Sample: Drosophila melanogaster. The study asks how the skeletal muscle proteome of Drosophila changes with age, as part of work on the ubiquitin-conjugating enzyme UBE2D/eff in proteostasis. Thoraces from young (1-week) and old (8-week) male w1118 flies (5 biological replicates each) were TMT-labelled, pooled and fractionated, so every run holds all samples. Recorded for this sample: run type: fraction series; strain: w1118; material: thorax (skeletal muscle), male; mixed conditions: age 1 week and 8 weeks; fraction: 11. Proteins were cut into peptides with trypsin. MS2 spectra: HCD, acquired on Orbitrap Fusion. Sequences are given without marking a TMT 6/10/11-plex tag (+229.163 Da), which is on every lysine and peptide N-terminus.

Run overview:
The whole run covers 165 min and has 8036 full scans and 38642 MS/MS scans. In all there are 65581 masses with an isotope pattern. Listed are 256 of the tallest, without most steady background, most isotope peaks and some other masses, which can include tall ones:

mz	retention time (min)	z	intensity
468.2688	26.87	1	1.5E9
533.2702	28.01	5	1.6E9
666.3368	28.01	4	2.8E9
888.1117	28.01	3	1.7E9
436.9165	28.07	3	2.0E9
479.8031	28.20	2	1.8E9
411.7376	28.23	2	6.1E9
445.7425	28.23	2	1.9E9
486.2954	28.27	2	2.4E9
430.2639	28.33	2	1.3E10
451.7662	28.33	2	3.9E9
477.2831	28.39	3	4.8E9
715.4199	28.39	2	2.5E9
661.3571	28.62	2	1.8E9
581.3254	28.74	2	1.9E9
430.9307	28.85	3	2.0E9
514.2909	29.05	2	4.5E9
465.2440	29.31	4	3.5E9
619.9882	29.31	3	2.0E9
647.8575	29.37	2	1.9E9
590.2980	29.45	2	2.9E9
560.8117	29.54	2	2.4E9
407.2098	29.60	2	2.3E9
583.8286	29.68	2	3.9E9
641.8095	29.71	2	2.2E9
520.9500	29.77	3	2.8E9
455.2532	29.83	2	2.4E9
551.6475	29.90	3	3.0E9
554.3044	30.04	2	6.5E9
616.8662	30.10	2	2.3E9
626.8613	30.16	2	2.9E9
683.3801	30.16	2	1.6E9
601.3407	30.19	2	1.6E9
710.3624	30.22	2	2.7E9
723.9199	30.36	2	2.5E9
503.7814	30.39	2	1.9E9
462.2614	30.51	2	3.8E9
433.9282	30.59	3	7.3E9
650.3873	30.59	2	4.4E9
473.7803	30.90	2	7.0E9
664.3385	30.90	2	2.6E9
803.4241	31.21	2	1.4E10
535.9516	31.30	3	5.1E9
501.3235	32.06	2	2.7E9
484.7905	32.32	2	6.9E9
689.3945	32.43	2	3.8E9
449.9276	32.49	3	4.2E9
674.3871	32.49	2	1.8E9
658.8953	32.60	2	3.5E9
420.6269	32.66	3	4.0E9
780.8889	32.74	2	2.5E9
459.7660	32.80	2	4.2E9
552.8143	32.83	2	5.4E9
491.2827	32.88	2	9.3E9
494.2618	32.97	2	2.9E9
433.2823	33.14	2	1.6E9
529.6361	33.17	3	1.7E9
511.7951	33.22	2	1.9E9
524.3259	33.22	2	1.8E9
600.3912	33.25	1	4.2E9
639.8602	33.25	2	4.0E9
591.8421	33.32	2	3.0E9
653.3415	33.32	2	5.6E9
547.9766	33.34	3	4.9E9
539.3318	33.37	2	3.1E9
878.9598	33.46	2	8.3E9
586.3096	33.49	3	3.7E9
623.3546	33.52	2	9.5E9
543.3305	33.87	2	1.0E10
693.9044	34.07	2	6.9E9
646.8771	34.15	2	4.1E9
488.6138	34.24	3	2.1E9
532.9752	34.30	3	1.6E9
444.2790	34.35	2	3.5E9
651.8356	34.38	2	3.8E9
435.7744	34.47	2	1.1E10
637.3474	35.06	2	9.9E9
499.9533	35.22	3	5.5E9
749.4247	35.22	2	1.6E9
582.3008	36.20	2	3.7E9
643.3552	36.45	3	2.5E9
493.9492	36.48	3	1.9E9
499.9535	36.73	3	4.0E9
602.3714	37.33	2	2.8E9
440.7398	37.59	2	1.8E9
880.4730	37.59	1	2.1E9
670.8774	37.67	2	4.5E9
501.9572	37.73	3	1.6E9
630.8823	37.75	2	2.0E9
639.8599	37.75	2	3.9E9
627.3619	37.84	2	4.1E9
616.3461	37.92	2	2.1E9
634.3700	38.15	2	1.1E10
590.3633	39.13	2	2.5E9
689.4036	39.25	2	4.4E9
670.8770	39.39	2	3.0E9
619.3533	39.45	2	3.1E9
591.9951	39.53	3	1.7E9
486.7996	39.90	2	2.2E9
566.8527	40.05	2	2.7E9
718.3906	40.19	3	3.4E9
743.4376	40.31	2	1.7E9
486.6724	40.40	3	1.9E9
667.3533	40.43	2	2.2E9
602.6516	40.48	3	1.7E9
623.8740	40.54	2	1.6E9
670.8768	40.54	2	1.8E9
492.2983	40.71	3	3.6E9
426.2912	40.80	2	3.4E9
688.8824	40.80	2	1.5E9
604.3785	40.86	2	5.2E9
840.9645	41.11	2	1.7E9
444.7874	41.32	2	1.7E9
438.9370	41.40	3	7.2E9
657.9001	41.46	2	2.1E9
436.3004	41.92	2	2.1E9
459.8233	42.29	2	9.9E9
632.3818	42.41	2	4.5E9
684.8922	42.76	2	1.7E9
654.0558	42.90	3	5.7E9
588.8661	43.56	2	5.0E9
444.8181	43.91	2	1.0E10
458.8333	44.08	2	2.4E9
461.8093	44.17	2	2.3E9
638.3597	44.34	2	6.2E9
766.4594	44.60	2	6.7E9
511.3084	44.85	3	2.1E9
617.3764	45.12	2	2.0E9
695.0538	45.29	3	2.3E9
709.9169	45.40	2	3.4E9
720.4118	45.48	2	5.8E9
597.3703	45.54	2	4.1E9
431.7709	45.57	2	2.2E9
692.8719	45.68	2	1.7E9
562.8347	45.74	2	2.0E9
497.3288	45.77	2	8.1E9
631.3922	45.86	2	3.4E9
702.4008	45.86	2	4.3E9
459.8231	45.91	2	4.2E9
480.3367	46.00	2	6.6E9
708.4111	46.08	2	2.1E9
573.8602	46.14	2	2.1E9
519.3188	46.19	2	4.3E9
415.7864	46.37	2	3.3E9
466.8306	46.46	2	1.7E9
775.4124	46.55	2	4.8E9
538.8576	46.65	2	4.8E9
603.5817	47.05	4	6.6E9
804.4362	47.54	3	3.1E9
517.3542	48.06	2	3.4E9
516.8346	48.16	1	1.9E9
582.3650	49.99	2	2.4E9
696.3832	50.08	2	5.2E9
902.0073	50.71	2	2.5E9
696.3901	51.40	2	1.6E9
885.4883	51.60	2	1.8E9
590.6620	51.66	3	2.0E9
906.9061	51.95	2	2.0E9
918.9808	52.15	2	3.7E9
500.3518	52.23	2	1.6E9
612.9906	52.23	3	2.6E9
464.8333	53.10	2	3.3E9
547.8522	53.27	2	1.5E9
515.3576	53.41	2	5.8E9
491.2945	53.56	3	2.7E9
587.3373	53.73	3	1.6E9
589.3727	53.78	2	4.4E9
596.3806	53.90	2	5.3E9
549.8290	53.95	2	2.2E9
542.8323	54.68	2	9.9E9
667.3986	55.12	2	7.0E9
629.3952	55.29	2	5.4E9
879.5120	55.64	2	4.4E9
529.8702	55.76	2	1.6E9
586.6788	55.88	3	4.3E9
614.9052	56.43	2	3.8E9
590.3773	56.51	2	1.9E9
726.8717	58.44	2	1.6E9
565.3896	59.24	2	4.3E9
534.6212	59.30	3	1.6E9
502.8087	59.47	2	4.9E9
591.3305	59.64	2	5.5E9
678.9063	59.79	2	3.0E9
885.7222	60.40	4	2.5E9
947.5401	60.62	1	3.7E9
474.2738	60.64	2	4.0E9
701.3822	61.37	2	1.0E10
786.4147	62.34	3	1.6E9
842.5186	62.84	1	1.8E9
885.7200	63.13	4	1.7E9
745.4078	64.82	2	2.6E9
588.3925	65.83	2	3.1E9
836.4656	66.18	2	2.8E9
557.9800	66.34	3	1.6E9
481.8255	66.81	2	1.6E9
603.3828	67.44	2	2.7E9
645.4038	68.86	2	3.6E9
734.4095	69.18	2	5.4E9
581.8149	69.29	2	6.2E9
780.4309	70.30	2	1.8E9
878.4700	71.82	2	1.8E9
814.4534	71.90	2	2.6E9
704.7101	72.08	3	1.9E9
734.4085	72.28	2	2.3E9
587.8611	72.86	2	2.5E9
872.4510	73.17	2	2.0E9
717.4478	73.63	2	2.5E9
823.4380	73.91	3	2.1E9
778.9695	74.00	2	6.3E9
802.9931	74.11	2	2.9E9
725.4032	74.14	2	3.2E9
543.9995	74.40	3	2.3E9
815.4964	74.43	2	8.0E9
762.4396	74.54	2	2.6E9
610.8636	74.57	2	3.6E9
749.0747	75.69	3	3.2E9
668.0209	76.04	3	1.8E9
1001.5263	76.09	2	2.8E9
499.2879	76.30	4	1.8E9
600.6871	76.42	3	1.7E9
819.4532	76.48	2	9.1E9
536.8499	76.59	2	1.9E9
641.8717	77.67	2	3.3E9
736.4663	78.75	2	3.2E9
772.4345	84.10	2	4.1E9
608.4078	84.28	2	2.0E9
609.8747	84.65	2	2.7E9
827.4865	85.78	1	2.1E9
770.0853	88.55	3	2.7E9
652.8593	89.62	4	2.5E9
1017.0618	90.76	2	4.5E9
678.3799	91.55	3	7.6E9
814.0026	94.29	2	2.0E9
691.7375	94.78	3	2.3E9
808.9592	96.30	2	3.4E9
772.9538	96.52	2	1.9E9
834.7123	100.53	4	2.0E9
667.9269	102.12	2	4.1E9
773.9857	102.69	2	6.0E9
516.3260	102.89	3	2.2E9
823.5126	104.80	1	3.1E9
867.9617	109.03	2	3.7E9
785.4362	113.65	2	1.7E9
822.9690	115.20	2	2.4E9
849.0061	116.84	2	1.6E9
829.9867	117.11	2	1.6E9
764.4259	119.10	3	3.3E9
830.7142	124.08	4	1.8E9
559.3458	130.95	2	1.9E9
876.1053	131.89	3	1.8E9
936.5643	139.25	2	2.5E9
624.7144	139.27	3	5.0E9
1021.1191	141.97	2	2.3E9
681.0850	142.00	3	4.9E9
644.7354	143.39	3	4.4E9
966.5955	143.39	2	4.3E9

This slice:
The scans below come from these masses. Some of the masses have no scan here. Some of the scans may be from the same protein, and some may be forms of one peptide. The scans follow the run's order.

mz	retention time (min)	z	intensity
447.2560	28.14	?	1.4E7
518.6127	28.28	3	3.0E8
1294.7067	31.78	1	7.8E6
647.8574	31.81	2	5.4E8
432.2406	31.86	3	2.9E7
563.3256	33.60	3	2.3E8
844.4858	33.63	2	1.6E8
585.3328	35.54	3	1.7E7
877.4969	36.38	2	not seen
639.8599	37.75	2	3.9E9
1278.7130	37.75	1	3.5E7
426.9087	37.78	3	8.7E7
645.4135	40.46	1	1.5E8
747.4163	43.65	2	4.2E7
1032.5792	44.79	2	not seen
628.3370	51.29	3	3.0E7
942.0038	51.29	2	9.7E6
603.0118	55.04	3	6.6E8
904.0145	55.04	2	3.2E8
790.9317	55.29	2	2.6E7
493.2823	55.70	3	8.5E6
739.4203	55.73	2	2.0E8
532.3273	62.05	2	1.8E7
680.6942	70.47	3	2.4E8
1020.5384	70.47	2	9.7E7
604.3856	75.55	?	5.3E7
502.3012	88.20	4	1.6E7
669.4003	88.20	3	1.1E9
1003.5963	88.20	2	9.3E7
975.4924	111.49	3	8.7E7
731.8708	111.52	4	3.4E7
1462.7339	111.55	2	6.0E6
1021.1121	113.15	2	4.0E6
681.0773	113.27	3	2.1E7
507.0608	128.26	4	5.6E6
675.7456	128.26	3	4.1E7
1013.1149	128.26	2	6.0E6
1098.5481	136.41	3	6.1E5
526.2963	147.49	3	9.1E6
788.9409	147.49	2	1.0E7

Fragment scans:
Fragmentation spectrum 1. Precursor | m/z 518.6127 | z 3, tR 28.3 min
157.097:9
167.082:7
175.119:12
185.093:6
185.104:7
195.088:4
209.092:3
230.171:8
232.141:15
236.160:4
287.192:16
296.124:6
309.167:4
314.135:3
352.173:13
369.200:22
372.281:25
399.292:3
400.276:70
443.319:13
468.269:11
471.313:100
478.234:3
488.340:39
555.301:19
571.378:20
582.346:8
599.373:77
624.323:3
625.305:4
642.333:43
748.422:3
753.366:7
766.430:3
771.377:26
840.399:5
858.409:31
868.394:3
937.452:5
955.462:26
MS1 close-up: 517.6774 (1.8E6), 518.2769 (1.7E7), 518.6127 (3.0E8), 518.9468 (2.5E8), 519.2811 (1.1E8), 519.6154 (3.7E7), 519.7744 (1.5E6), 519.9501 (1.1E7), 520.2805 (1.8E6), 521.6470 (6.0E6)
Interpretation: GIAQPSESSVHGR
Certainty: 0.99
Source protein: Titin (sls, Q9I7U4)
Matched peaks: int(PS-CO) 157.097, int(PS-H2O) 167.082, y1 175.119, int(PS) 185.093, y3 2+ 185.104, int(HG) 195.088, cleaved tag 230.171, y2 232.141, b1 287.192, int(PSE-H2O) 296.124, int(PSE) 314.135, y3-NH3 352.173, y3 369.200, a2 372.281, b2 400.276, a3 443.319, y4 468.269, b3 471.313, y9 2+ 478.234, y5 555.301, a4 571.378, b4-NH3 582.346, b4 599.373, y6-H2O 624.323, y6-NH3 625.305, y6 642.333, y7-H2O 753.366, b6-NH3 766.430, y7 771.377, y8-H2O 840.399, y8 858.409, y9-H2O 937.452, y9 955.462

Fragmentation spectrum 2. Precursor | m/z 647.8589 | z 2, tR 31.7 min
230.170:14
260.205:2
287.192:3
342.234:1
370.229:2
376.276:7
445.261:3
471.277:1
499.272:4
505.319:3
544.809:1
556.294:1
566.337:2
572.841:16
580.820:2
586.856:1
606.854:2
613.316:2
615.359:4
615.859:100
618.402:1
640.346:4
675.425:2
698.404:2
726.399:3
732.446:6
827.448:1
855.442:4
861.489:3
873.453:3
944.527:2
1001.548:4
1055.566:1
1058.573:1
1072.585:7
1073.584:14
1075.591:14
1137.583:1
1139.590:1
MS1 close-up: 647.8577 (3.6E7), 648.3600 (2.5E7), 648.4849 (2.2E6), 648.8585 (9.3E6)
Interpretation: GM[Oxidation]EGGLEK
Certainty: 0.90
Source protein: Titin (sls, Q9I7U4)
Matched peaks: cleaved tag 230.170, b1 287.192, b2-CH4SO 370.229, y1 376.276, b3-CH4SO 499.272, y2 505.319, b4-CH4SO 556.294, b5-CH4SO 613.316, precursor-CH4SO 2+ 615.859, y3 618.402, y4 675.425, b6-CH4SO 726.399, y5 732.446, b7-CH4SO 855.442, y6 861.489, y7-CH4SO 944.527

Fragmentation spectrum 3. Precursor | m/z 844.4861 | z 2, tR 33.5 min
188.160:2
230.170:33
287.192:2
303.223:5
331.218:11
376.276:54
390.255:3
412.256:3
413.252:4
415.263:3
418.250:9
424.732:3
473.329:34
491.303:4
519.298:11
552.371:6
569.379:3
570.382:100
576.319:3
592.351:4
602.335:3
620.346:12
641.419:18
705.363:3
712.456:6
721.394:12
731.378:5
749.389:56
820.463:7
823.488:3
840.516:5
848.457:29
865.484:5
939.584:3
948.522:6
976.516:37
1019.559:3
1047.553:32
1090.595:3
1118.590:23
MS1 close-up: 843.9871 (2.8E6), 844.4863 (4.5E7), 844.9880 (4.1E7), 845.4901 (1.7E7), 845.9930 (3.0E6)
Interpretation: TSTTEVQAAPPK
Certainty: 0.99
Source protein: Titin (sls, Q9I7U4)
Matched peaks: cleaved tag 230.170, a1 303.223, b1 331.218, y1 376.276, a2 390.255, b2 418.250, y2 473.329, a3 491.303, b3 519.298, y3-H2O 552.371, y3 570.382, a4 592.351, b4-H2O 602.335, b4 620.346, y4 641.419, y5 712.456, a5 721.394, b5-H2O 731.378, b5 749.389, a6 820.463, y6-NH3 823.488, y6 840.516, b6 848.457, y7 939.584, a7 948.522, b7 976.516, a8 1019.559, b8 1047.553, a9 1090.595, b9 1118.590

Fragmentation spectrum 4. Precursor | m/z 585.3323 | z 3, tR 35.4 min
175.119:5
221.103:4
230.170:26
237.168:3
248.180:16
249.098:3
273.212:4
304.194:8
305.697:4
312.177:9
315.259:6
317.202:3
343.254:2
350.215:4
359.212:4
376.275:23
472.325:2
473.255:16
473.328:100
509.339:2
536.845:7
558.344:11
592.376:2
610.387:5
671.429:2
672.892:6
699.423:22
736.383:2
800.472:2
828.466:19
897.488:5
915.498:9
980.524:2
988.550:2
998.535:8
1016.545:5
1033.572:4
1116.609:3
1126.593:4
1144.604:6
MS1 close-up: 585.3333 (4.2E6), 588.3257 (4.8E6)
Interpretation: ENIIESTQHPK
Certainty: 0.99
Source protein: Titin (sls, Q9I7U4)
Matched peaks: cleaved tag 230.170, y2 2+ 237.168, y3 2+ 305.697, b1 359.212, y1 376.275, b2 473.255, y2 473.328, a3 558.344, y3-H2O 592.376, y3 610.387, a4 671.429, b4 699.423, a5 800.472, b5 828.466, b6-H2O 897.488, b6 915.498, a7 988.550, b7-H2O 998.535, b7 1016.545, a8 1116.609, b8-H2O 1126.593, b8 1144.604

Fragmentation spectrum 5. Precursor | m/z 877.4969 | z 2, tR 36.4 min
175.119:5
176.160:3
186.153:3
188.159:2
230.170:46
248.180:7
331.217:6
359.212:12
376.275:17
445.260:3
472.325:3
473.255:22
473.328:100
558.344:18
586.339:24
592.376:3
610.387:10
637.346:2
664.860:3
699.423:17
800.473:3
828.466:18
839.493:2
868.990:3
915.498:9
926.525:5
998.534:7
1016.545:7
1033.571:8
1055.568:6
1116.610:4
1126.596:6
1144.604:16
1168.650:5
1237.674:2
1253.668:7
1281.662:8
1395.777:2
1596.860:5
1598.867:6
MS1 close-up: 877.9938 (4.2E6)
The same neutral mass as scan 4, at another charge. Recurring here: that scan's b4, b5, b6, b7, b8, y1, y2 and y3.
Interpretation: ENIIESTQHPK
Certainty: 0.99
Source protein: Titin (sls, Q9I7U4)
Matched peaks: cleaved tag 230.170, a1 331.217, b1 359.212, y1 376.275, a2 445.260, b2 473.255, y2 473.328, a3 558.344, b3 586.339, y3-H2O 592.376, y3 610.387, b4 699.423, a5 800.473, b5 828.466, y5 839.493, precursor-NH3 2+ 868.990, b6 915.498, y6 926.525, b7-H2O 998.534, b7 1016.545, y7 1055.568, a8 1116.610, b8-H2O 1126.596, b8 1144.604, y8 1168.650, a9 1253.668, b9 1281.662, y10 1395.777

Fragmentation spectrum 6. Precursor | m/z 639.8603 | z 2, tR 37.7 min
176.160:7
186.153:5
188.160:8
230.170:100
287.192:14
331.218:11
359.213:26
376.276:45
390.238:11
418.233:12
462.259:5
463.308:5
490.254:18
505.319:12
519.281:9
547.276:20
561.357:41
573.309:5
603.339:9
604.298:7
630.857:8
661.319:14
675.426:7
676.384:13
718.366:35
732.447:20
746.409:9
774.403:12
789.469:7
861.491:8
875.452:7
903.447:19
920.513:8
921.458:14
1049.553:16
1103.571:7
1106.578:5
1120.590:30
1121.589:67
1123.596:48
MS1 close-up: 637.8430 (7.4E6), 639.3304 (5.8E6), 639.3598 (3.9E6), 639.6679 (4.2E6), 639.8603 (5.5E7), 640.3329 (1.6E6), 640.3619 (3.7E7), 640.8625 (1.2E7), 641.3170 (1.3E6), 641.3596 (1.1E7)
Against scan 2, the neutral mass is about 16.00 Da lighter. Recurring here: scan 2's b1, y1, y2, y4, y5 and y6.
Interpretation: GMEGGLEK
Certainty: 0.99
Source protein: Titin (sls, Q9I7U4)
Matched peaks: cleaved tag 230.170, b1 287.192, y1 376.276, a2 390.238, b2 418.233, y2 505.319, a3 519.281, b3 547.276, b4 604.298, precursor-H2O 2+ 630.857, b5 661.319, y4 675.426, y5 732.447, a6 746.409, b6 774.403, y6 861.491, a7 875.452, b7 903.447

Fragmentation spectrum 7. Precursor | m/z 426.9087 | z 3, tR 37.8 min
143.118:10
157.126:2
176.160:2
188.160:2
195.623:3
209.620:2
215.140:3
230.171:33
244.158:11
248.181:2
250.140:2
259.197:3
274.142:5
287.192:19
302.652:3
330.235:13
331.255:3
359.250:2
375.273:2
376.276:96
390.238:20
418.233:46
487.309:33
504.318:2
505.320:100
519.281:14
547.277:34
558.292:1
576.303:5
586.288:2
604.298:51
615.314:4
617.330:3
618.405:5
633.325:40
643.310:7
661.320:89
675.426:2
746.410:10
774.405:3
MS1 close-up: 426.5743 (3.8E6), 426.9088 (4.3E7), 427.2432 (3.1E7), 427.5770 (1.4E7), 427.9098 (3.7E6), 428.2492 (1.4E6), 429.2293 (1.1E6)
The same neutral mass as scan 6, at another charge and at about the same time. Recurring here: scan 6's b2, b3, b4, b5, b6, y1, y2 and y4.
Interpretation: GMEGGLEK
Certainty: 0.99
Source protein: Titin (sls, Q9I7U4)
Matched peaks: cleaved tag 230.171, y2-H2O 2+ 244.158, a1 259.197, b1 287.192, y1-NH3 359.250, y1 376.276, a2 390.238, b2 418.233, y2-H2O 487.309, y2 505.320, a3 519.281, b3 547.277, a4 576.303, b4-H2O 586.288, b4 604.298, y3 618.405, a5 633.325, b5-H2O 643.310, b5 661.320, y4 675.426, a6 746.410, b6 774.405

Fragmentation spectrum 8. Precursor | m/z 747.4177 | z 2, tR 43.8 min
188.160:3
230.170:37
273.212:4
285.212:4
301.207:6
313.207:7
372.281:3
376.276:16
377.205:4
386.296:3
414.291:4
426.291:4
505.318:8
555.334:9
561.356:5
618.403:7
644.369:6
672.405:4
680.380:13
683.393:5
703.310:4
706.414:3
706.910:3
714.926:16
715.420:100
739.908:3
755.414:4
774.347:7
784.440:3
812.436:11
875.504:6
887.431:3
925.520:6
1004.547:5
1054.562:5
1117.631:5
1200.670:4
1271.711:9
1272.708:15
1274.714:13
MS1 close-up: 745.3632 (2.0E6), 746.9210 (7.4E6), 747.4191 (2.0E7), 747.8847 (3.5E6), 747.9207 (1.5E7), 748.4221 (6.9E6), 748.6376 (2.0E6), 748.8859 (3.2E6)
Interpretation: M[Oxidation]LEQEIEK
Certainty: 0.90
Source protein: Titin (sls, Q9I7U4)
Matched peaks: cleaved tag 230.170, y1 376.276, b1 377.205, b2-CH4SO 426.291, y2 505.318, b3-CH4SO 555.334, y3 618.403, b4-CH4SO 683.393, precursor-CH4SO 2+ 715.420, b5-CH4SO 812.436, y5 875.504, b6-CH4SO 925.520, y6 1004.547, b7-CH4SO 1054.562, y7 1117.631

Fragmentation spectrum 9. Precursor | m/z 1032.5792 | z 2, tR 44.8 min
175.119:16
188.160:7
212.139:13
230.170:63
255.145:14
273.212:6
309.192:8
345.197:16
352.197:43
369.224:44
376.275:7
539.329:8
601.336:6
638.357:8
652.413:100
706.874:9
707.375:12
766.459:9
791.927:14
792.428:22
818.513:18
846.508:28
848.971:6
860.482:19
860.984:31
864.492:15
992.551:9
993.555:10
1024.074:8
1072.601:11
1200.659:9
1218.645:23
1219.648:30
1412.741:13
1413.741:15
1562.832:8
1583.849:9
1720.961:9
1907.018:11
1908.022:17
Interpretation: DGSKPEQPDLGIPPR
Certainty: 0.99
Source protein: Titin (sls, Q9I7U4)
Matched peaks: y1 175.119, cleaved tag 230.170, y2-NH3 255.145, b1 345.197, y3-NH3 352.197, y3 369.224, y5 539.329, y6 652.413, b9 2+ 706.874, b9 2+ M+1 707.375, b11 2+ 791.927, b11 2+ M+1 792.428, a4 818.513, b4 846.508, y14 2+ 860.482, y14 2+ M+1 860.984, y8 864.492, y9 992.551, y9 M+1 993.555, b6 1072.601, b7 1200.659, y11 1218.645, y11 M+1 1219.648, b9 1412.741, b9 M+1 1413.741

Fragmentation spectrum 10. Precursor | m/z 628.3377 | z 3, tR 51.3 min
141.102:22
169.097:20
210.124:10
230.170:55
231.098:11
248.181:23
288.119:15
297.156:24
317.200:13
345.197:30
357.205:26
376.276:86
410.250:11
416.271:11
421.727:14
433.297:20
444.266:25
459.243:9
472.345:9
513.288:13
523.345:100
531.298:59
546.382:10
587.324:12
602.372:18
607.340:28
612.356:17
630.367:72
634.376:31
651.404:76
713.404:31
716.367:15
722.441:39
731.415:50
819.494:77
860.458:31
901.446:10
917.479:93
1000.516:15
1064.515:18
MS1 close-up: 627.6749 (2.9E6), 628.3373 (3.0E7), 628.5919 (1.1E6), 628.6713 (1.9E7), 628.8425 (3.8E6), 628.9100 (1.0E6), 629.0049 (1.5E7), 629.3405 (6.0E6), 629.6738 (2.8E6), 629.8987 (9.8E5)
Interpretation: DVSVTEGM[Oxidation]PAQFK
Certainty: 0.99
Source protein: Titin (sls, Q9I7U4)
Matched peaks: int(PA-CO) 141.102, int(PA) 169.097, cleaved tag 230.170, int(TE) 231.098, int(TEG) 288.119, int(PAQ) 297.156, a1 317.200, b1 345.197, y1 376.276, y5 2+ 410.250, a2 416.271, b2 444.266, b3-H2O 513.288, y2 523.345, b3 531.298, a4 602.372, b4-H2O 612.356, b4 630.367, y3-NH3 634.376, y3 651.404, b5-H2O 713.404, y4 722.441, b5 731.415, y5 819.494, b6 860.458, b7 917.479, b8-CH4SO 1000.516, b8 1064.515

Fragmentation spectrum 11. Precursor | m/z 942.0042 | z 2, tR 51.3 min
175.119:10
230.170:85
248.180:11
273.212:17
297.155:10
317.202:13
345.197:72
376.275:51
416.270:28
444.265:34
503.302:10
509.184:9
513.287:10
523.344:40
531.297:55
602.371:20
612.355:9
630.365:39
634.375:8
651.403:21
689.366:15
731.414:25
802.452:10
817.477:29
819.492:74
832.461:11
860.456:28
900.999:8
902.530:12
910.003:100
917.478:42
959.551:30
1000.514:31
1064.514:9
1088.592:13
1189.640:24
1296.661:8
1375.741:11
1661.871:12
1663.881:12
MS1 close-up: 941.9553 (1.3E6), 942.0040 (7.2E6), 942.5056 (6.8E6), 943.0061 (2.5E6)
Same neutral mass as scan 10, at another charge and at about the same time. Recurring here: that scan's b5, b6, b7, b8, y1, y2, y3 and y5.
Interpretation: DVSVTEGM[Oxidation]PAQFK
Certainty: 0.99
Source protein: Titin (sls, Q9I7U4)
Matched peaks: cleaved tag 230.170, int(PAQ) 297.155, a1 317.202, b1 345.197, y1 376.275, a2 416.270, b2 444.265, a3 503.302, b3-H2O 513.287, y2 523.344, b3 531.297, a4 602.371, b4-H2O 612.355, b4 630.365, y3-NH3 634.375, y3 651.403, b5 731.414, y5 819.492, a6 832.461, b6 860.456, y6-CH4SO 902.530, precursor-CH4SO 2+ 910.003, b7 917.478, y7-CH4SO 959.551, b8-CH4SO 1000.514, b8 1064.514, y8-CH4SO 1088.592, y9-CH4SO 1189.640, b11-CH4SO 1296.661, y11-CH4SO 1375.741

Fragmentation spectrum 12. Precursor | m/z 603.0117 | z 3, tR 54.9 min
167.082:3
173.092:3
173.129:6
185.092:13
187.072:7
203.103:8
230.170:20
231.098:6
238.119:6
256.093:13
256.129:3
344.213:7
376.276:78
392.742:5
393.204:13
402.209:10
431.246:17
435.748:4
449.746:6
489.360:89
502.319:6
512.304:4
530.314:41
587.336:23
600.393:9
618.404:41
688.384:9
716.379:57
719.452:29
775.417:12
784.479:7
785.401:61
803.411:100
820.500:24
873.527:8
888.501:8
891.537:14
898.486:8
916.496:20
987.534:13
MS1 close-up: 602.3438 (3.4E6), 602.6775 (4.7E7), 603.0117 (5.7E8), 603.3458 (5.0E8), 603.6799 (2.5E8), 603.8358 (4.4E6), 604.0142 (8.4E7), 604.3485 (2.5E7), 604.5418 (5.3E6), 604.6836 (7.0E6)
Interpretation: NSVGESIATTELK
Certainty: 0.99
Source protein: Titin (sls, Q9I7U4)
Matched peaks: int(AT) 173.092, int(TT-H2O) 185.092, int(GE) 187.072, int(TT) 203.103, cleaved tag 230.170, int(TE) 231.098, b1 344.213, y1 376.276, b2 431.246, y2 489.360, a3 502.319, b3-H2O 512.304, b3 530.314, b4 587.336, y3-H2O 600.393, y3 618.404, a5 688.384, b5 716.379, y4 719.452, a6 775.417, b6-H2O 785.401, b6 803.411, y5 820.500, y6-H2O 873.527, a7 888.501, y6 891.537, b7-H2O 898.486, b7 916.496, b8 987.534

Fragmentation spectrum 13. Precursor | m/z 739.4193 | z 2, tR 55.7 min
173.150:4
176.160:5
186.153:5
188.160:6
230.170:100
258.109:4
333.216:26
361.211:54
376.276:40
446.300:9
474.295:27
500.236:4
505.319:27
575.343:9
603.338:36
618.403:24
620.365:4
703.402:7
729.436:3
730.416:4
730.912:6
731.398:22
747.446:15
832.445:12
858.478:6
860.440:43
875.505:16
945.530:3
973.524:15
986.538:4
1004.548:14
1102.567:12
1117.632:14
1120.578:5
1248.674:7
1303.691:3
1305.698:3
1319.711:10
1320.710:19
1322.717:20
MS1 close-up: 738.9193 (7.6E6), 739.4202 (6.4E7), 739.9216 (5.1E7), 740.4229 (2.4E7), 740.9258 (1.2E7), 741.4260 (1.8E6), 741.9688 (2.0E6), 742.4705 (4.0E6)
Against scan 8, the neutral mass is about 16.00 Da lighter. Recurring here: that scan's y1, y2, y3, y5, y6 and y7. Shifted by that mass: that scan's b1 to 361.211.
Interpretation: MLEQEIEK
Certainty: 0.99
Source protein: Titin (sls, Q9I7U4)
Matched peaks: cleaved tag 230.170, int(EQ) 258.109, a1 333.216, b1 361.211, y1 376.276, a2 446.300, b2 474.295, int(LEQE) 500.236, y2 505.319, a3 575.343, b3 603.338, y3 618.403, a4 703.402, y4-H2O 729.436, precursor-H2O 2+ 730.416, precursor-NH3 2+ 730.912, b4 731.398, y4 747.446, a5 832.445, y5-NH3 858.478, b5 860.440, y5 875.505, a6 945.530, b6 973.524, y6-H2O 986.538, y6 1004.548, b7 1102.567, y7 1117.632

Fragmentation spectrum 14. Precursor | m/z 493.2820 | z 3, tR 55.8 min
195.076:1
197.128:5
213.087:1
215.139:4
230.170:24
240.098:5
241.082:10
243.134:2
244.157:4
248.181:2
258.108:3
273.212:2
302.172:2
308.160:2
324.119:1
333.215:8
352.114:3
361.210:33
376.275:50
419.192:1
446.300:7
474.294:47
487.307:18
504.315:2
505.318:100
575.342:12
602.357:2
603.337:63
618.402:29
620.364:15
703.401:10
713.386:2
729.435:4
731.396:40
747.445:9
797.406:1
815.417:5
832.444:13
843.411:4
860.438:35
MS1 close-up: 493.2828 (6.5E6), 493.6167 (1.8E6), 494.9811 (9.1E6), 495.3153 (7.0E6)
Same neutral mass as scan 13, in a different charge state and at about the same time. Recurring here: scan 13's b2, b3, b4, b5, y1, y2, y3 and y4.
Interpretation: MLEQEIEK
Certainty: 0.99
Source protein: Titin (sls, Q9I7U4)
Matched peaks: int(LE-CO) 215.139, cleaved tag 230.170, int(EQ-H2O) 240.098, int(LE) 243.134, y2-H2O 2+ 244.157, int(EQ) 258.108, a1 333.215, b1 361.210, y1 376.275, a2 446.300, b2 474.294, y2-H2O 487.307, y2 505.318, a3 575.342, b3 603.337, y3 618.402, a4 703.401, b4-H2O 713.386, y4-H2O 729.435, b4 731.396, y4 747.445, a5 832.444, b5-NH3 843.411, b5 860.438

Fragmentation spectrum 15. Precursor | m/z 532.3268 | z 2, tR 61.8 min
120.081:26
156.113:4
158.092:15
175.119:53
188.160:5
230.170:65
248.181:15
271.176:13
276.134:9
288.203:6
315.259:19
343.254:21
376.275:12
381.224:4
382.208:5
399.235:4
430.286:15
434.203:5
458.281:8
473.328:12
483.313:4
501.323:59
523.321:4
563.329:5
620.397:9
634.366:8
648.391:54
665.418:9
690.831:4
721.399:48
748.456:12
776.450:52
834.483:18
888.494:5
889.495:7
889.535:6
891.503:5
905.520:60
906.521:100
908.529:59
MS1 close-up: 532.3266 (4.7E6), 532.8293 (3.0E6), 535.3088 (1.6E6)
Interpretation: ISAFQLR
Certainty: 0.99
Source protein: Titin (sls, Q9I7U4)
Matched peaks: immonium F 120.081, y1-NH3 158.092, y1 175.119, cleaved tag 230.170, y2-NH3 271.176, int(FQ) 276.134, y2 288.203, a1 315.259, b1 343.254, y3-NH3 399.235, b2 430.286, int(SAFQ) 434.203, a3 473.328, b3-H2O 483.313, b3 501.323, precursor-H2O 2+ 523.321, y4 563.329, a4 620.397, y5 634.366, b4 648.391, y6 721.399, a5 748.456, b5 776.450, b6 889.535

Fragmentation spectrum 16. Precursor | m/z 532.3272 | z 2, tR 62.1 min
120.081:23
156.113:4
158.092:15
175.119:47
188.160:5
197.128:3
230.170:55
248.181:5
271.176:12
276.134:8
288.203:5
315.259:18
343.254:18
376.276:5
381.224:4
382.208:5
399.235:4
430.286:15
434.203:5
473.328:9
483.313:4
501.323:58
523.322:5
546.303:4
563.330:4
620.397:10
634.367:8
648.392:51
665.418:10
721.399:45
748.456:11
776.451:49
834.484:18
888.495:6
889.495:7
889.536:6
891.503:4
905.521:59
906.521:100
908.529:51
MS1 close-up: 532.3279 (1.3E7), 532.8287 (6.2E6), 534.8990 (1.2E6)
The same precursor as scan 15 and at about the same time. Shared peaks include that scan's b4, b5, b6, y1, y2, y4, y5 and y6.
Interpretation: ISAFQLR
Certainty: 0.99
Source protein: Titin (sls, Q9I7U4)
Matched peaks: immonium F 120.081, y1-NH3 158.092, y1 175.119, cleaved tag 230.170, y2-NH3 271.176, int(FQ) 276.134, y2 288.203, a1 315.259, b1 343.254, y3-NH3 399.235, b2 430.286, int(SAFQ) 434.203, a3 473.328, b3-H2O 483.313, b3 501.323, precursor-H2O 2+ 523.322, y4-NH3 546.303, y4 563.330, a4 620.397, y5 634.367, b4 648.392, y6 721.399, a5 748.456, b5 776.451, b6 889.536

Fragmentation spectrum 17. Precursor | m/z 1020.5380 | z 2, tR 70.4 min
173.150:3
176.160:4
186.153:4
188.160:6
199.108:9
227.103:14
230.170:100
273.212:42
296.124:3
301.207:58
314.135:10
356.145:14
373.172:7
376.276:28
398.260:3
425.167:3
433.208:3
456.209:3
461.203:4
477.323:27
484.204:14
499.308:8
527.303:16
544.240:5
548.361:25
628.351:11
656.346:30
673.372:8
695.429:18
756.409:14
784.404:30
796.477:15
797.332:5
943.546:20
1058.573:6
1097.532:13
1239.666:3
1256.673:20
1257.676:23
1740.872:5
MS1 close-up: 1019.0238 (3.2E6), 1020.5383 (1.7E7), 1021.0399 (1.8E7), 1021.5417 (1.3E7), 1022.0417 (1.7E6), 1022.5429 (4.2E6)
Interpretation: APEEQPTDFTFATK
Certainty: 0.99
Source protein: Titin (sls, Q9I7U4)
Matched peaks: int(PT) 199.108, int(PE) 227.103, cleaved tag 230.170, a1 273.212, int(PTD-H2O) 296.124, b1 301.207, int(PTD) 314.135, int(PEE) 356.145, y1 376.276, b2 398.260, int(EQPT) 456.209, int(PTDF) 461.203, y2 477.323, int(PEEQ) 484.204, a3 499.308, b3 527.303, y3 548.361, a4 628.351, b4 656.346, y4 695.429, a5 756.409, b5 784.404, y5 796.477, y6 943.546, y7 1058.573, b8 1097.532, y9 1256.673, y9 M+1 1257.676

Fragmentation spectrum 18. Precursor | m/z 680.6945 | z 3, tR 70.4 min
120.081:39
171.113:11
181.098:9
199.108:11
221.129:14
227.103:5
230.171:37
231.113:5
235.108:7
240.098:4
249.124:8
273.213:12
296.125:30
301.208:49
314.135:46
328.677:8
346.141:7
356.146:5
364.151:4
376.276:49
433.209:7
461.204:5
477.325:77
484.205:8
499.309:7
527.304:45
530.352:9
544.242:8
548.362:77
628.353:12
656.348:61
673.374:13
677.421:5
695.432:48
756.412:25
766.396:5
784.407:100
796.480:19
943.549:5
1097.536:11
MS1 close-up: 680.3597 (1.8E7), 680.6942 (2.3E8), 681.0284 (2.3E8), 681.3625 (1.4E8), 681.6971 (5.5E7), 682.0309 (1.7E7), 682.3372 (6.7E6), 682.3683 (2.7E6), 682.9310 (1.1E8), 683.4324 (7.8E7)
Same neutral mass as scan 17, at another charge and at about the same time. Recurring here: that scan's b5, b8, y1, y2, y3, y4, y5 and y6.
Interpretation: APEEQPTDFTFATK
Certainty: 0.99
Source protein: Titin (sls, Q9I7U4)
Matched peaks: immonium F 120.081, int(PT-CO) 171.113, int(PT-H2O) 181.098, int(PT) 199.108, int(FT-CO) 221.129, int(PE) 227.103, cleaved tag 230.171, int(FT-H2O) 231.113, int(FT) 249.124, a1 273.213, int(PTD-H2O) 296.125, b1 301.208, int(PTD) 314.135, int(TDF-H2O) 346.141, int(PEE) 356.146, int(TDF) 364.151, y1 376.276, int(PTDF) 461.204, y2 477.325, int(PEEQ) 484.205, a3 499.309, b3 527.304, y3-H2O 530.352, y3 548.362, a4 628.353, b4 656.348, y4-H2O 677.421, y4 695.432, a5 756.412, b5-H2O 766.396, b5 784.407, y5 796.480, y6 943.549, b8 1097.536

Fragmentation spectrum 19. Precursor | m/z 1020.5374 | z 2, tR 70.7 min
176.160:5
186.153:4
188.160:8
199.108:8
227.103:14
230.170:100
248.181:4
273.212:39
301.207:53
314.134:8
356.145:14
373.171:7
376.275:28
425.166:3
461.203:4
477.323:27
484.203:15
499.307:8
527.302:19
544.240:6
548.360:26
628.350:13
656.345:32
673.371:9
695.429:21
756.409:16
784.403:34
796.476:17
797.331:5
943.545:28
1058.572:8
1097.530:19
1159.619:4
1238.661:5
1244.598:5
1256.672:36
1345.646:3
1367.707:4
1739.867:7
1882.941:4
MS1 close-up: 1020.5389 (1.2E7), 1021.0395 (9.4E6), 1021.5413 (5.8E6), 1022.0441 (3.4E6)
Same precursor as scan 17 and at about the same time. Recurring here: that scan's y1, y2, y3, y4, y5, y6, y7 and y9.
Interpretation: APEEQPTDFTFATK
Certainty: 0.99
Source protein: Titin (sls, Q9I7U4)
Matched peaks: int(PT) 199.108, int(PE) 227.103, cleaved tag 230.170, a1 273.212, b1 301.207, int(PTD) 314.134, int(PEE) 356.145, y1 376.275, int(PTDF) 461.203, y2 477.323, int(PEEQ) 484.203, a3 499.307, b3 527.302, y3 548.360, a4 628.350, b4 656.345, y4 695.429, a5 756.409, b5 784.403, y5 796.476, y6 943.545, y7 1058.572, b8 1097.530, y8 1159.619, y9-H2O 1238.661, b9 1244.598, y9 1256.672, b10 1345.646, y10-NH3 1367.707, y13 1739.867

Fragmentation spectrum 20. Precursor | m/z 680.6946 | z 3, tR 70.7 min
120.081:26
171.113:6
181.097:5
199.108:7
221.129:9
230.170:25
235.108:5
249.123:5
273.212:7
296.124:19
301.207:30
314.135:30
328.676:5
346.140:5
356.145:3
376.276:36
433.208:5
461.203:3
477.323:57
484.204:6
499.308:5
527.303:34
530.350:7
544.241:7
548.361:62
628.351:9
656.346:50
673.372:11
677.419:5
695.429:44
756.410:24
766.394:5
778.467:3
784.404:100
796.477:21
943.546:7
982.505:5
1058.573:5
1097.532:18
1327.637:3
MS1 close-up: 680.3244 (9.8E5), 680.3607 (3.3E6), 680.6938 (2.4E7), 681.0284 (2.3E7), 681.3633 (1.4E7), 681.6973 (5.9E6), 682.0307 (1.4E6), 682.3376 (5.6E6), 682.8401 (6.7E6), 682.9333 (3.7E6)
Same precursor as scan 18 and at about the same time. Shared peaks include scan 18's b5, b8, y1, y2, y3, y4, y5 and y6.
Interpretation: APEEQPTDFTFATK
Certainty: 0.99
Source protein: Titin (sls, Q9I7U4)
Matched peaks: immonium F 120.081, int(PT-CO) 171.113, int(PT-H2O) 181.097, int(PT) 199.108, int(FT-CO) 221.129, cleaved tag 230.170, int(FT) 249.123, a1 273.212, int(PTD-H2O) 296.124, b1 301.207, int(PTD) 314.135, int(PEE) 356.145, y1 376.276, int(PTDF) 461.203, y2 477.323, int(PEEQ) 484.204, a3 499.308, b3 527.303, y3-H2O 530.350, y3 548.361, a4 628.351, b4 656.346, y4-H2O 677.419, y4 695.429, a5 756.410, b5-H2O 766.394, y5-H2O 778.467, b5 784.404, y5 796.477, y6 943.546, b7 982.505, y7 1058.573, b8 1097.532, b10-H2O 1327.637

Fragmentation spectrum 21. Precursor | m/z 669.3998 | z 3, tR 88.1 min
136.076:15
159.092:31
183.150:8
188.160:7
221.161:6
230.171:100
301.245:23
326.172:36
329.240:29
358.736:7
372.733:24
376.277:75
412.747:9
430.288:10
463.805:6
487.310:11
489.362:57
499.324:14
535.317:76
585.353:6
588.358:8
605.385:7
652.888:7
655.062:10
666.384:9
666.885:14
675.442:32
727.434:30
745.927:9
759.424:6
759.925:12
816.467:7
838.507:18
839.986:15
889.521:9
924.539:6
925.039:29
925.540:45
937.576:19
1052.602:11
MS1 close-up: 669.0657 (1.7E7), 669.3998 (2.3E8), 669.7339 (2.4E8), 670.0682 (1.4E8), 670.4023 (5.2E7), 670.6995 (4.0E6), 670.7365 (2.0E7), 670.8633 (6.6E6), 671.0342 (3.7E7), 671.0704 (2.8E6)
Interpretation: VTGTRPLDVYWLK
Certainty: 0.99
Source protein: Titin (sls, Q9I7U4)
Matched peaks: immonium Y 136.076, immonium W 159.092, cleaved tag 230.171, a1 301.245, int(PLD) 326.172, b1 329.240, b5 2+ 372.733, y1 376.277, b6-NH3 2+ 412.747, b2 430.288, b3 487.310, y2 489.362, b8 2+ 535.317, b4 588.358, b10 2+ 666.384, b10 2+ M+1 666.885, y3 675.442, b5-NH3 727.434, b11 2+ 759.424, y4 838.507, y5 937.576, y6 1052.602

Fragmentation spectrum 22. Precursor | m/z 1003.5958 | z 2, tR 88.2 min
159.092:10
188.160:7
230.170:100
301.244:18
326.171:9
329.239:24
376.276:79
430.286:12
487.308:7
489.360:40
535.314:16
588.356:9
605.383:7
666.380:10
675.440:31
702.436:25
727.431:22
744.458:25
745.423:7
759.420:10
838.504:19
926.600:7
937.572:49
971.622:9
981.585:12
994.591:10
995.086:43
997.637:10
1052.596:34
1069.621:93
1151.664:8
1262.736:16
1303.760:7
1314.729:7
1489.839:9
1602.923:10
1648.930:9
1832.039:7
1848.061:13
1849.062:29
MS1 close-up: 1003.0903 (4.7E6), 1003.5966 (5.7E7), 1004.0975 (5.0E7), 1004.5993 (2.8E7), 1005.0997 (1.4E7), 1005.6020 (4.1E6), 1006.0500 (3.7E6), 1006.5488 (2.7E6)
The same neutral mass as scan 21, in a different charge state and at about the same time. Shared peaks include scan 21's b10 2+, b11 2+, y1, y2, y3, y4, y5 and y6.
Interpretation: VTGTRPLDVYWLK
Certainty: 0.99
Source protein: Titin (sls, Q9I7U4)
Matched peaks: immonium W 159.092, cleaved tag 230.170, a1 301.244, int(PLD) 326.171, b1 329.239, y1 376.276, b2 430.286, b3 487.308, y2 489.360, b8 2+ 535.314, b4 588.356, b10 2+ 666.380, y3 675.440, b5-NH3 727.431, b5 744.458, b11 2+ 759.420, y4 838.504, y5 937.572, precursor-H2O 2+ 994.591, precursor-NH3 2+ 995.086, y6 1052.596, b8 1069.621, b9-NH3 1151.664, y8 1262.736, b10-NH3 1314.729

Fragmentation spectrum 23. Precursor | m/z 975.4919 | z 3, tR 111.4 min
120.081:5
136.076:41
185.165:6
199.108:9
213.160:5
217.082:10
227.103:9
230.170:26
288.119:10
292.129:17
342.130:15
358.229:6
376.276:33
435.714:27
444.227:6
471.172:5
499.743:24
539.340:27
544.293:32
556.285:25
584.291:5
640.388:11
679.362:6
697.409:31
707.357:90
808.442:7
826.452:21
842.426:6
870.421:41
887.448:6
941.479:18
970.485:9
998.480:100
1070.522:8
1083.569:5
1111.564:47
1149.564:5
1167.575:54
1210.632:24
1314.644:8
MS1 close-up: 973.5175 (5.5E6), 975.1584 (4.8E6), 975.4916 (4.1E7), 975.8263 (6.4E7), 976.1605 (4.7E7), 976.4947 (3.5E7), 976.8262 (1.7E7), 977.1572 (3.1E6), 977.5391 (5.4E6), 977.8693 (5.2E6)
Interpretation: QGEYYQLVISEAFPEDEGTYK
Certainty: 0.99
Source protein: Titin (sls, Q9I7U4)
Matched peaks: immonium F 120.081, immonium Y 136.076, int(LV-CO) 185.165, int(PE-CO) 199.108, int(LV) 213.160, int(SE) 217.082, int(PE) 227.103, cleaved tag 230.170, int(SEA) 288.119, int(YQ) 292.129, int(PED) 342.130, b1 358.229, y1 376.276, int(PEDE) 471.172, y2 539.340, b3 544.293, y8 2+ 584.291, y3 640.388, a4 679.362, y4 697.409, b4 707.357, y5-H2O 808.442, y5 826.452, a5 842.426, b5 870.421, y6 941.479, a6 970.485, b6 998.480, y7 1070.522, a7 1083.569, b7 1111.564, y8-H2O 1149.564, y8 1167.575, b8 1210.632, y9 1314.644

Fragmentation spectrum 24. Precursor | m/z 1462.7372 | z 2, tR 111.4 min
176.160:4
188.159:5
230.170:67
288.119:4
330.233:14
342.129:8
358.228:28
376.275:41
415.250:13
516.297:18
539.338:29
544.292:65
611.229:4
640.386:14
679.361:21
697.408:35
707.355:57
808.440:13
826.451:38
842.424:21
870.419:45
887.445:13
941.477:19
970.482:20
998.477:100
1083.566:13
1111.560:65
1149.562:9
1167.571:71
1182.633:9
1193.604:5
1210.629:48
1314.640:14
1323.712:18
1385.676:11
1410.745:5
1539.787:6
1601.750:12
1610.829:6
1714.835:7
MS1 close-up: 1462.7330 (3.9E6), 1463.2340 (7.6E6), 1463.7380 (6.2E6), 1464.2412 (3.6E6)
The same neutral mass as scan 23, at another charge and at about the same time. Recurring here: that scan's y1, y2, y3, y4, y5, y6, y8 and y9.
Interpretation: QGEYYQLVISEAFPEDEGTYK
Certainty: 0.99
Source protein: Titin (sls, Q9I7U4)
Matched peaks: cleaved tag 230.170, int(SEA) 288.119, a1 330.233, int(PED) 342.129, b1 358.228, y1 376.275, b2 415.250, a3 516.297, y2 539.338, b3 544.292, y3 640.386, a4 679.361, y4 697.408, b4 707.355, y5-H2O 808.440, y5 826.451, a5 842.424, b5 870.419, y6 941.477, a6 970.482, b6 998.477, a7 1083.566, b7 1111.560, y8-H2O 1149.562, y8 1167.571, a8 1182.633, b8-NH3 1193.604, b8 1210.629, y9 1314.640, b9 1323.712, y10 1385.676, b10 1410.745, b11 1539.787, y12 1601.750, b12 1610.829, y13 1714.835

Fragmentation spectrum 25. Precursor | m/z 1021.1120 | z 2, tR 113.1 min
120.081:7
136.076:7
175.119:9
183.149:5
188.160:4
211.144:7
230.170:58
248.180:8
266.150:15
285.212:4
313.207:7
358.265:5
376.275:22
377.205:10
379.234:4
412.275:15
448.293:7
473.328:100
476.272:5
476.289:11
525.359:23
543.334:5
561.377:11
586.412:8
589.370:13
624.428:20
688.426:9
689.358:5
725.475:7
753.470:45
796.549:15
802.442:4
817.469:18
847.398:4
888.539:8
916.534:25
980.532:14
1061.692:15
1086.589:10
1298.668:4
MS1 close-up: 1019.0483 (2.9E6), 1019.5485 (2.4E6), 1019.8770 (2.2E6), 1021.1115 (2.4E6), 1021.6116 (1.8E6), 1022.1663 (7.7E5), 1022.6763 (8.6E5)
Interpretation: M[Oxidation]VLVEYPPAPLIPK
Certainty: 0.99
Source protein: Titin (sls, Q9I7U4)
Matched peaks: immonium Y 136.076, int(PL-CO) 183.149, int(PL) 211.144, cleaved tag 230.170, int(PPA) 266.150, y1-H2O 358.265, y1 376.275, b1 377.205, int(PAPL) 379.234, b2-CH4SO 412.275, y2 473.328, b2 476.272, int(PPAPL) 476.289, b3-CH4SO 525.359, y3 586.412, int(PPAPLI) 589.370, b4-CH4SO 624.428, b4 688.426, b5-CH4SO 753.470, y5 796.549, b5 817.469, b6-CH4SO 916.534, b6 980.532, y8 1061.692

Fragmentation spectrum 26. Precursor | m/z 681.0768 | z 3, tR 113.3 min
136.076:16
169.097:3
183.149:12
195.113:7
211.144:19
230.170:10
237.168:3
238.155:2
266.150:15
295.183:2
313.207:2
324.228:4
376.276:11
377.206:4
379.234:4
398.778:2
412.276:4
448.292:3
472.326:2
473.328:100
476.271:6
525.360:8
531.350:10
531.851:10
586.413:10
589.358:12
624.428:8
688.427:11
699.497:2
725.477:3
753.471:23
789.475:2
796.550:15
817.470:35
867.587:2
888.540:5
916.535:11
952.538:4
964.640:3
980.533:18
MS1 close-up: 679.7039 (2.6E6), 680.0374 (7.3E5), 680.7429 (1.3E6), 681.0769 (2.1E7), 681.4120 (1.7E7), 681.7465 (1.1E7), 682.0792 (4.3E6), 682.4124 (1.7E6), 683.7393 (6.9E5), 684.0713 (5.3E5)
The same neutral mass as scan 25, in a different charge state and at about the same time. Recurring here: that scan's b2, b4, b5, b6, y1, y2, y3 and y5.
Interpretation: M[Oxidation]VLVEYPPAPLIPK
Certainty: 0.99
Source protein: Titin (sls, Q9I7U4)
Matched peaks: immonium Y 136.076, int(PA) 169.097, int(PL-CO) 183.149, int(PP) 195.113, int(PL) 211.144, cleaved tag 230.170, y2 2+ 237.168, int(PPA) 266.150, int(PLI) 324.228, y1 376.276, b1 377.206, int(PAPL) 379.234, y5 2+ 398.778, b2-CH4SO 412.276, y2 473.328, b2 476.271, b3-CH4SO 525.360, y8 2+ 531.350, y8 2+ M+1 531.851, y3 586.413, b3 589.358, b4-CH4SO 624.428, b4 688.427, y4 699.497, b5-CH4SO 753.471, a5 789.475, y5 796.550, b5 817.470, y6 867.587, b6-CH4SO 916.535, a6 952.538, y7 964.640, b6 980.533

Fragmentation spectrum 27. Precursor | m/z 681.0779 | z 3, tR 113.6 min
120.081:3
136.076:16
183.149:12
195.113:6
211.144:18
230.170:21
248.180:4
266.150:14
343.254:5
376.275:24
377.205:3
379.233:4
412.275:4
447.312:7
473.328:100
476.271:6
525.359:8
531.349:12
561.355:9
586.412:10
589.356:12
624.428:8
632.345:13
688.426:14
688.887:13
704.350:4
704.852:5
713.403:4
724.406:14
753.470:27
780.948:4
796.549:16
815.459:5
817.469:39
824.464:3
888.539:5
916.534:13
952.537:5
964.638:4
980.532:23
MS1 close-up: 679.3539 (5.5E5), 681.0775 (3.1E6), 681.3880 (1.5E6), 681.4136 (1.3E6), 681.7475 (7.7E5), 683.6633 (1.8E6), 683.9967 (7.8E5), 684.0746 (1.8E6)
The same neutral mass as scan 25, in a different charge state and at about the same time. Recurring here: scan 25's b2, b4, b5, b6, y1, y2, y3 and y5.
Interpretation: M[Oxidation]VLVEYPPAPLIPK
Certainty: 0.99
Source protein: Titin (sls, Q9I7U4)
Matched peaks: immonium Y 136.076, int(PL-CO) 183.149, int(PP) 195.113, int(PL) 211.144, cleaved tag 230.170, int(PPA) 266.150, y1 376.275, b1 377.205, int(PAPL) 379.233, b2-CH4SO 412.275, y2 473.328, b2 476.271, b3-CH4SO 525.359, y8 2+ 531.349, y3 586.412, b3 589.356, b4-CH4SO 624.428, b4 688.426, b5-CH4SO 753.470, y5 796.549, b5 817.469, b6-CH4SO 916.534, a6 952.537, y7 964.638, b6 980.532

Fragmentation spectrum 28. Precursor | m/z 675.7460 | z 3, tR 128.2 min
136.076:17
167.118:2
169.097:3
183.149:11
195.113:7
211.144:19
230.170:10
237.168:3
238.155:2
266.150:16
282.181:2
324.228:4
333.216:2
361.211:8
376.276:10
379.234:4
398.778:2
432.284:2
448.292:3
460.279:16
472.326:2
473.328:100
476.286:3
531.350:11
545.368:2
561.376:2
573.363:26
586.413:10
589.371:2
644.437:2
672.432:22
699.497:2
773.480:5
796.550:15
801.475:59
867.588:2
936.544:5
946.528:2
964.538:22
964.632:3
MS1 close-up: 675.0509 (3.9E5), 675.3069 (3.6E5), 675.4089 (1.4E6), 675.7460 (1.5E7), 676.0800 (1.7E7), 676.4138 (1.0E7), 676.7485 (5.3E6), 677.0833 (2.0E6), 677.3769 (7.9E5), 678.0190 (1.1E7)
Against scan 26, the neutral mass is about 15.99 Da lighter. The peaks in common include scan 26's y2 2+, y3, y4, y5, y5 2+, y6, y7 and y8 2+. Shifted by that mass: scan 26's b1 to 361.211, b2 to 460.279, b3 to 573.363, b4 to 672.432, b5 to 801.475.
Interpretation: MVLVEYPPAPLIPK
Certainty: 0.99
Source protein: Titin (sls, Q9I7U4)
Matched peaks: immonium Y 136.076, int(PP-CO) 167.118, int(PA) 169.097, int(PL-CO) 183.149, int(PP) 195.113, int(PL) 211.144, cleaved tag 230.170, y2 2+ 237.168, int(PPA) 266.150, int(APL) 282.181, int(PLI) 324.228, a1 333.216, b1 361.211, y1 376.276, int(PAPL) 379.234, y5 2+ 398.778, a2 432.284, b2 460.279, y2 473.328, int(PPAPL) 476.286, y8 2+ 531.350, a3 545.368, b3 573.363, y3 586.413, int(PPAPLI) 589.371, a4 644.437, b4 672.432, y4 699.497, a5 773.480, y5 796.550, b5 801.475, y6 867.588, a6 936.544, b6-H2O 946.528, b6 964.538, y7 964.632

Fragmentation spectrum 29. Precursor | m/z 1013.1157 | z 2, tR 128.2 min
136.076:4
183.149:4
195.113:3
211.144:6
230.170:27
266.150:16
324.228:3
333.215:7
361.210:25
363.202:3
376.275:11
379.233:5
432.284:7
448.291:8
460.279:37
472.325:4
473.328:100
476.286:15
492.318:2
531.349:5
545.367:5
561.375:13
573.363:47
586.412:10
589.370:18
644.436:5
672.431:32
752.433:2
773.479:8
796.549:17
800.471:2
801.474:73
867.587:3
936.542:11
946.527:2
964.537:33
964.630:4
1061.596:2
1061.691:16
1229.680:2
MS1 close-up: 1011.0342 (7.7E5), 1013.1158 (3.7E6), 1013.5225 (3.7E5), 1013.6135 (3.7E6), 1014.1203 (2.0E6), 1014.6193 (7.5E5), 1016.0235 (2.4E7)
Same neutral mass as scan 28, in a different charge state and at about the same time. The peaks in common include scan 28's b6, y1, y2, y3, y5, y6, y7 and y8 2+.
Interpretation: MVLVEYPPAPLIPK
Certainty: 0.99
Source protein: Titin (sls, Q9I7U4)
Matched peaks: immonium Y 136.076, int(PL-CO) 183.149, int(PP) 195.113, int(PL) 211.144, cleaved tag 230.170, int(PPA) 266.150, int(PLI) 324.228, a1 333.215, b1 361.210, int(PPAP) 363.202, y1 376.275, int(PAPL) 379.233, a2 432.284, b2 460.279, y2 473.328, int(PPAPL) 476.286, int(PAPLI) 492.318, y8 2+ 531.349, a3 545.367, b3 573.363, y3 586.412, int(PPAPLI) 589.370, a4 644.436, b4 672.431, a5 773.479, y5 796.549, b5 801.474, y6 867.587, a6 936.542, b6-H2O 946.527, b6 964.537, y7 964.630, b7 1061.596, y8 1061.691, b9 1229.680

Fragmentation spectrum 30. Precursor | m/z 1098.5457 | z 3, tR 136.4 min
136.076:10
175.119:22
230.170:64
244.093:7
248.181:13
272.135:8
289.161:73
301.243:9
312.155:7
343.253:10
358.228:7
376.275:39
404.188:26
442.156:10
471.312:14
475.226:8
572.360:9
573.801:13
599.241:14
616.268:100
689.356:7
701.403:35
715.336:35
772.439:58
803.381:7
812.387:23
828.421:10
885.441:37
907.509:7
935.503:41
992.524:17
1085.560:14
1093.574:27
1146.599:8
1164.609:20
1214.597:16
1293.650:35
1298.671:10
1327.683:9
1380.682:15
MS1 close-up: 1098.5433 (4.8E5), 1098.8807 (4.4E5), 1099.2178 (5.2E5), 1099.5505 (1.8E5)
Interpretation: GALTEAYGTAESNEETLLESLGLVPDDNR
Certainty: 0.99
Source protein: Titin (sls, Q9I7U4)
Matched peaks: immonium Y 136.076, y1 175.119, cleaved tag 230.170, int(NE) 244.093, y2-NH3 272.135, y2 289.161, int(VPD) 312.155, b2 358.228, y3 404.188, int(PDDN) 442.156, b3 471.312, b4 572.360, y5-NH3 599.241, y5 616.268, b5 701.403, y6 715.336, b6 772.439, y7 828.421, y8 885.441, a7 907.509, b7 935.503, b8 992.524, y10 1085.560, b9 1093.574, b10-H2O 1146.599, b10 1164.609, y11 1214.597, b11 1293.650, y12 1327.683, b12 1380.682

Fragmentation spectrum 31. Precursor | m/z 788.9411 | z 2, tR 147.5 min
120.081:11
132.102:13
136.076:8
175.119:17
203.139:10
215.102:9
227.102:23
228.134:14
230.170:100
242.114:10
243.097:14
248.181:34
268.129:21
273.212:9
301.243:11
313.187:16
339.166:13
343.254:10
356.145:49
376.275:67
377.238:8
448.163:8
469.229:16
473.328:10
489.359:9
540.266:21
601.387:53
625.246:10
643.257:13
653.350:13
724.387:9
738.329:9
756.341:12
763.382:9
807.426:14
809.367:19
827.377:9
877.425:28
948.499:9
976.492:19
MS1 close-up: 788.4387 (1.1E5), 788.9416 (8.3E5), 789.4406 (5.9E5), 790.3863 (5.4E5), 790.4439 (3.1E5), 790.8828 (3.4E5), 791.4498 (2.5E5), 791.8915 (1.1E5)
Interpretation: FEEQNVPQK
Certainty: 0.99
Source protein: Titin (sls, Q9I7U4)
Matched peaks: immonium F 120.081, cleaved tag 230.170, y1 376.275, b1 377.238, y3 601.387, b4 763.382, b5 877.425, a6 948.499, b6 976.492

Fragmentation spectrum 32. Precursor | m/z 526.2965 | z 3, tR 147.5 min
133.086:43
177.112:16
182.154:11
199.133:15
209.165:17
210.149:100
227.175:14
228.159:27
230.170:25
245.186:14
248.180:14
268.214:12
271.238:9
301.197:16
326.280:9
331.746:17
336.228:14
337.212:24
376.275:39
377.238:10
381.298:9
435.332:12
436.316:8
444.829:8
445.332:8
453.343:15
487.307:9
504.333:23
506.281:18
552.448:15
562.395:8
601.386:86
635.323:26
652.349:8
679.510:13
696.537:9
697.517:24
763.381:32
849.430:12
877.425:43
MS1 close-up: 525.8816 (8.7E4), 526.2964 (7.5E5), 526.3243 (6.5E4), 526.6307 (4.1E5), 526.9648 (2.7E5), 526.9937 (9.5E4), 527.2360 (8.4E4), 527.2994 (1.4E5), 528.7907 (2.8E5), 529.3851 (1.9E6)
Same neutral mass as scan 31, in a different charge state and at about the same time. Recurring here: scan 31's b1, b4, b5, y1 and y3.
Interpretation: FEEQNVPQK
Certainty: 0.99
Source protein: Titin (sls, Q9I7U4)
Matched peaks: cleaved tag 230.170, y3 2+ 301.197, y1 376.275, b1 377.238, y2-NH3 487.307, y2 504.333, b2 506.281, y3 601.386, b3 635.323, b4 763.381, a5 849.430, b5 877.425

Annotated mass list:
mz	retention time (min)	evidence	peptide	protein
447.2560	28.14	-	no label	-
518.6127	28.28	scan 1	GIAQPSESSVHGR	sls
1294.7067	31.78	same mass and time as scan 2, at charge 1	GM[Oxidation]EGGLEK	sls
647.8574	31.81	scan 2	GM[Oxidation]EGGLEK	sls
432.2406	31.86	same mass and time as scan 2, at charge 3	GM[Oxidation]EGGLEK	sls
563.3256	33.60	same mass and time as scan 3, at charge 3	TSTTEVQAAPPK	sls
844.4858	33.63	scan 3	TSTTEVQAAPPK	sls
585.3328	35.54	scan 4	ENIIESTQHPK	sls
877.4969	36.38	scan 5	ENIIESTQHPK	sls
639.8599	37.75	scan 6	GMEGGLEK	sls
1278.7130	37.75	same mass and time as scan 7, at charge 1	GMEGGLEK	sls
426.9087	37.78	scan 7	GMEGGLEK	sls
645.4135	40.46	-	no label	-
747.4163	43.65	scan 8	M[Oxidation]LEQEIEK	sls
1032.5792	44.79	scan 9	DGSKPEQPDLGIPPR	sls
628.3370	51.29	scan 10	DVSVTEGM[Oxidation]PAQFK	sls
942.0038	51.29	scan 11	DVSVTEGM[Oxidation]PAQFK	sls
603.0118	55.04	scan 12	NSVGESIATTELK	sls
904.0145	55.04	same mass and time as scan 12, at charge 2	NSVGESIATTELK	sls
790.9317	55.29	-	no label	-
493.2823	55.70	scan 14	MLEQEIEK	sls
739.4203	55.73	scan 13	MLEQEIEK	sls
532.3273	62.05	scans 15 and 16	ISAFQLR	sls
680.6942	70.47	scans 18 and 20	APEEQPTDFTFATK	sls
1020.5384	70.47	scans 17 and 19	APEEQPTDFTFATK	sls
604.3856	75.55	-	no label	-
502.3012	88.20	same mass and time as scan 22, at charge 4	VTGTRPLDVYWLK	sls
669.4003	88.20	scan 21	VTGTRPLDVYWLK	sls
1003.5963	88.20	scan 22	VTGTRPLDVYWLK	sls
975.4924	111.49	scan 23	QGEYYQLVISEAFPEDEGTYK	sls
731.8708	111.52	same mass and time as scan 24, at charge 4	QGEYYQLVISEAFPEDEGTYK	sls
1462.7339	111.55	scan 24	QGEYYQLVISEAFPEDEGTYK	sls
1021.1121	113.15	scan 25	M[Oxidation]VLVEYPPAPLIPK	sls
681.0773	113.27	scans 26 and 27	M[Oxidation]VLVEYPPAPLIPK	sls
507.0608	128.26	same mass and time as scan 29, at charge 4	MVLVEYPPAPLIPK	sls
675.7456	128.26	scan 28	MVLVEYPPAPLIPK	sls
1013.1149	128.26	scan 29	MVLVEYPPAPLIPK	sls
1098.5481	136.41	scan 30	GALTEAYGTAESNEETLLESLGLVPDDNR	sls
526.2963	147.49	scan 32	FEEQNVPQK	sls
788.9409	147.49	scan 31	FEEQNVPQK	sls

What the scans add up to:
- Scans 1, 2, 3, 4, 5, 6, 7, 8, 9, 10, 11, 12, 13, 14, 15, 16, 17, 18, 19, 20, 21, 22, 23, 24, 25, 26, 27, 28, 29, 30, 31 and 32: 15 peptides of Titin (sls, Q9I7U4). These scans cover residues 2988-2998, 3016-3030, 3370-3377, 4167-4179, 4317-4341, 4520-4532, 4655-4675, 4710-4722, 4797-4803, 8111-8139, 14807-14814, 14893-14906, 15829-15842 and 16829-16837 of its 18141 residues.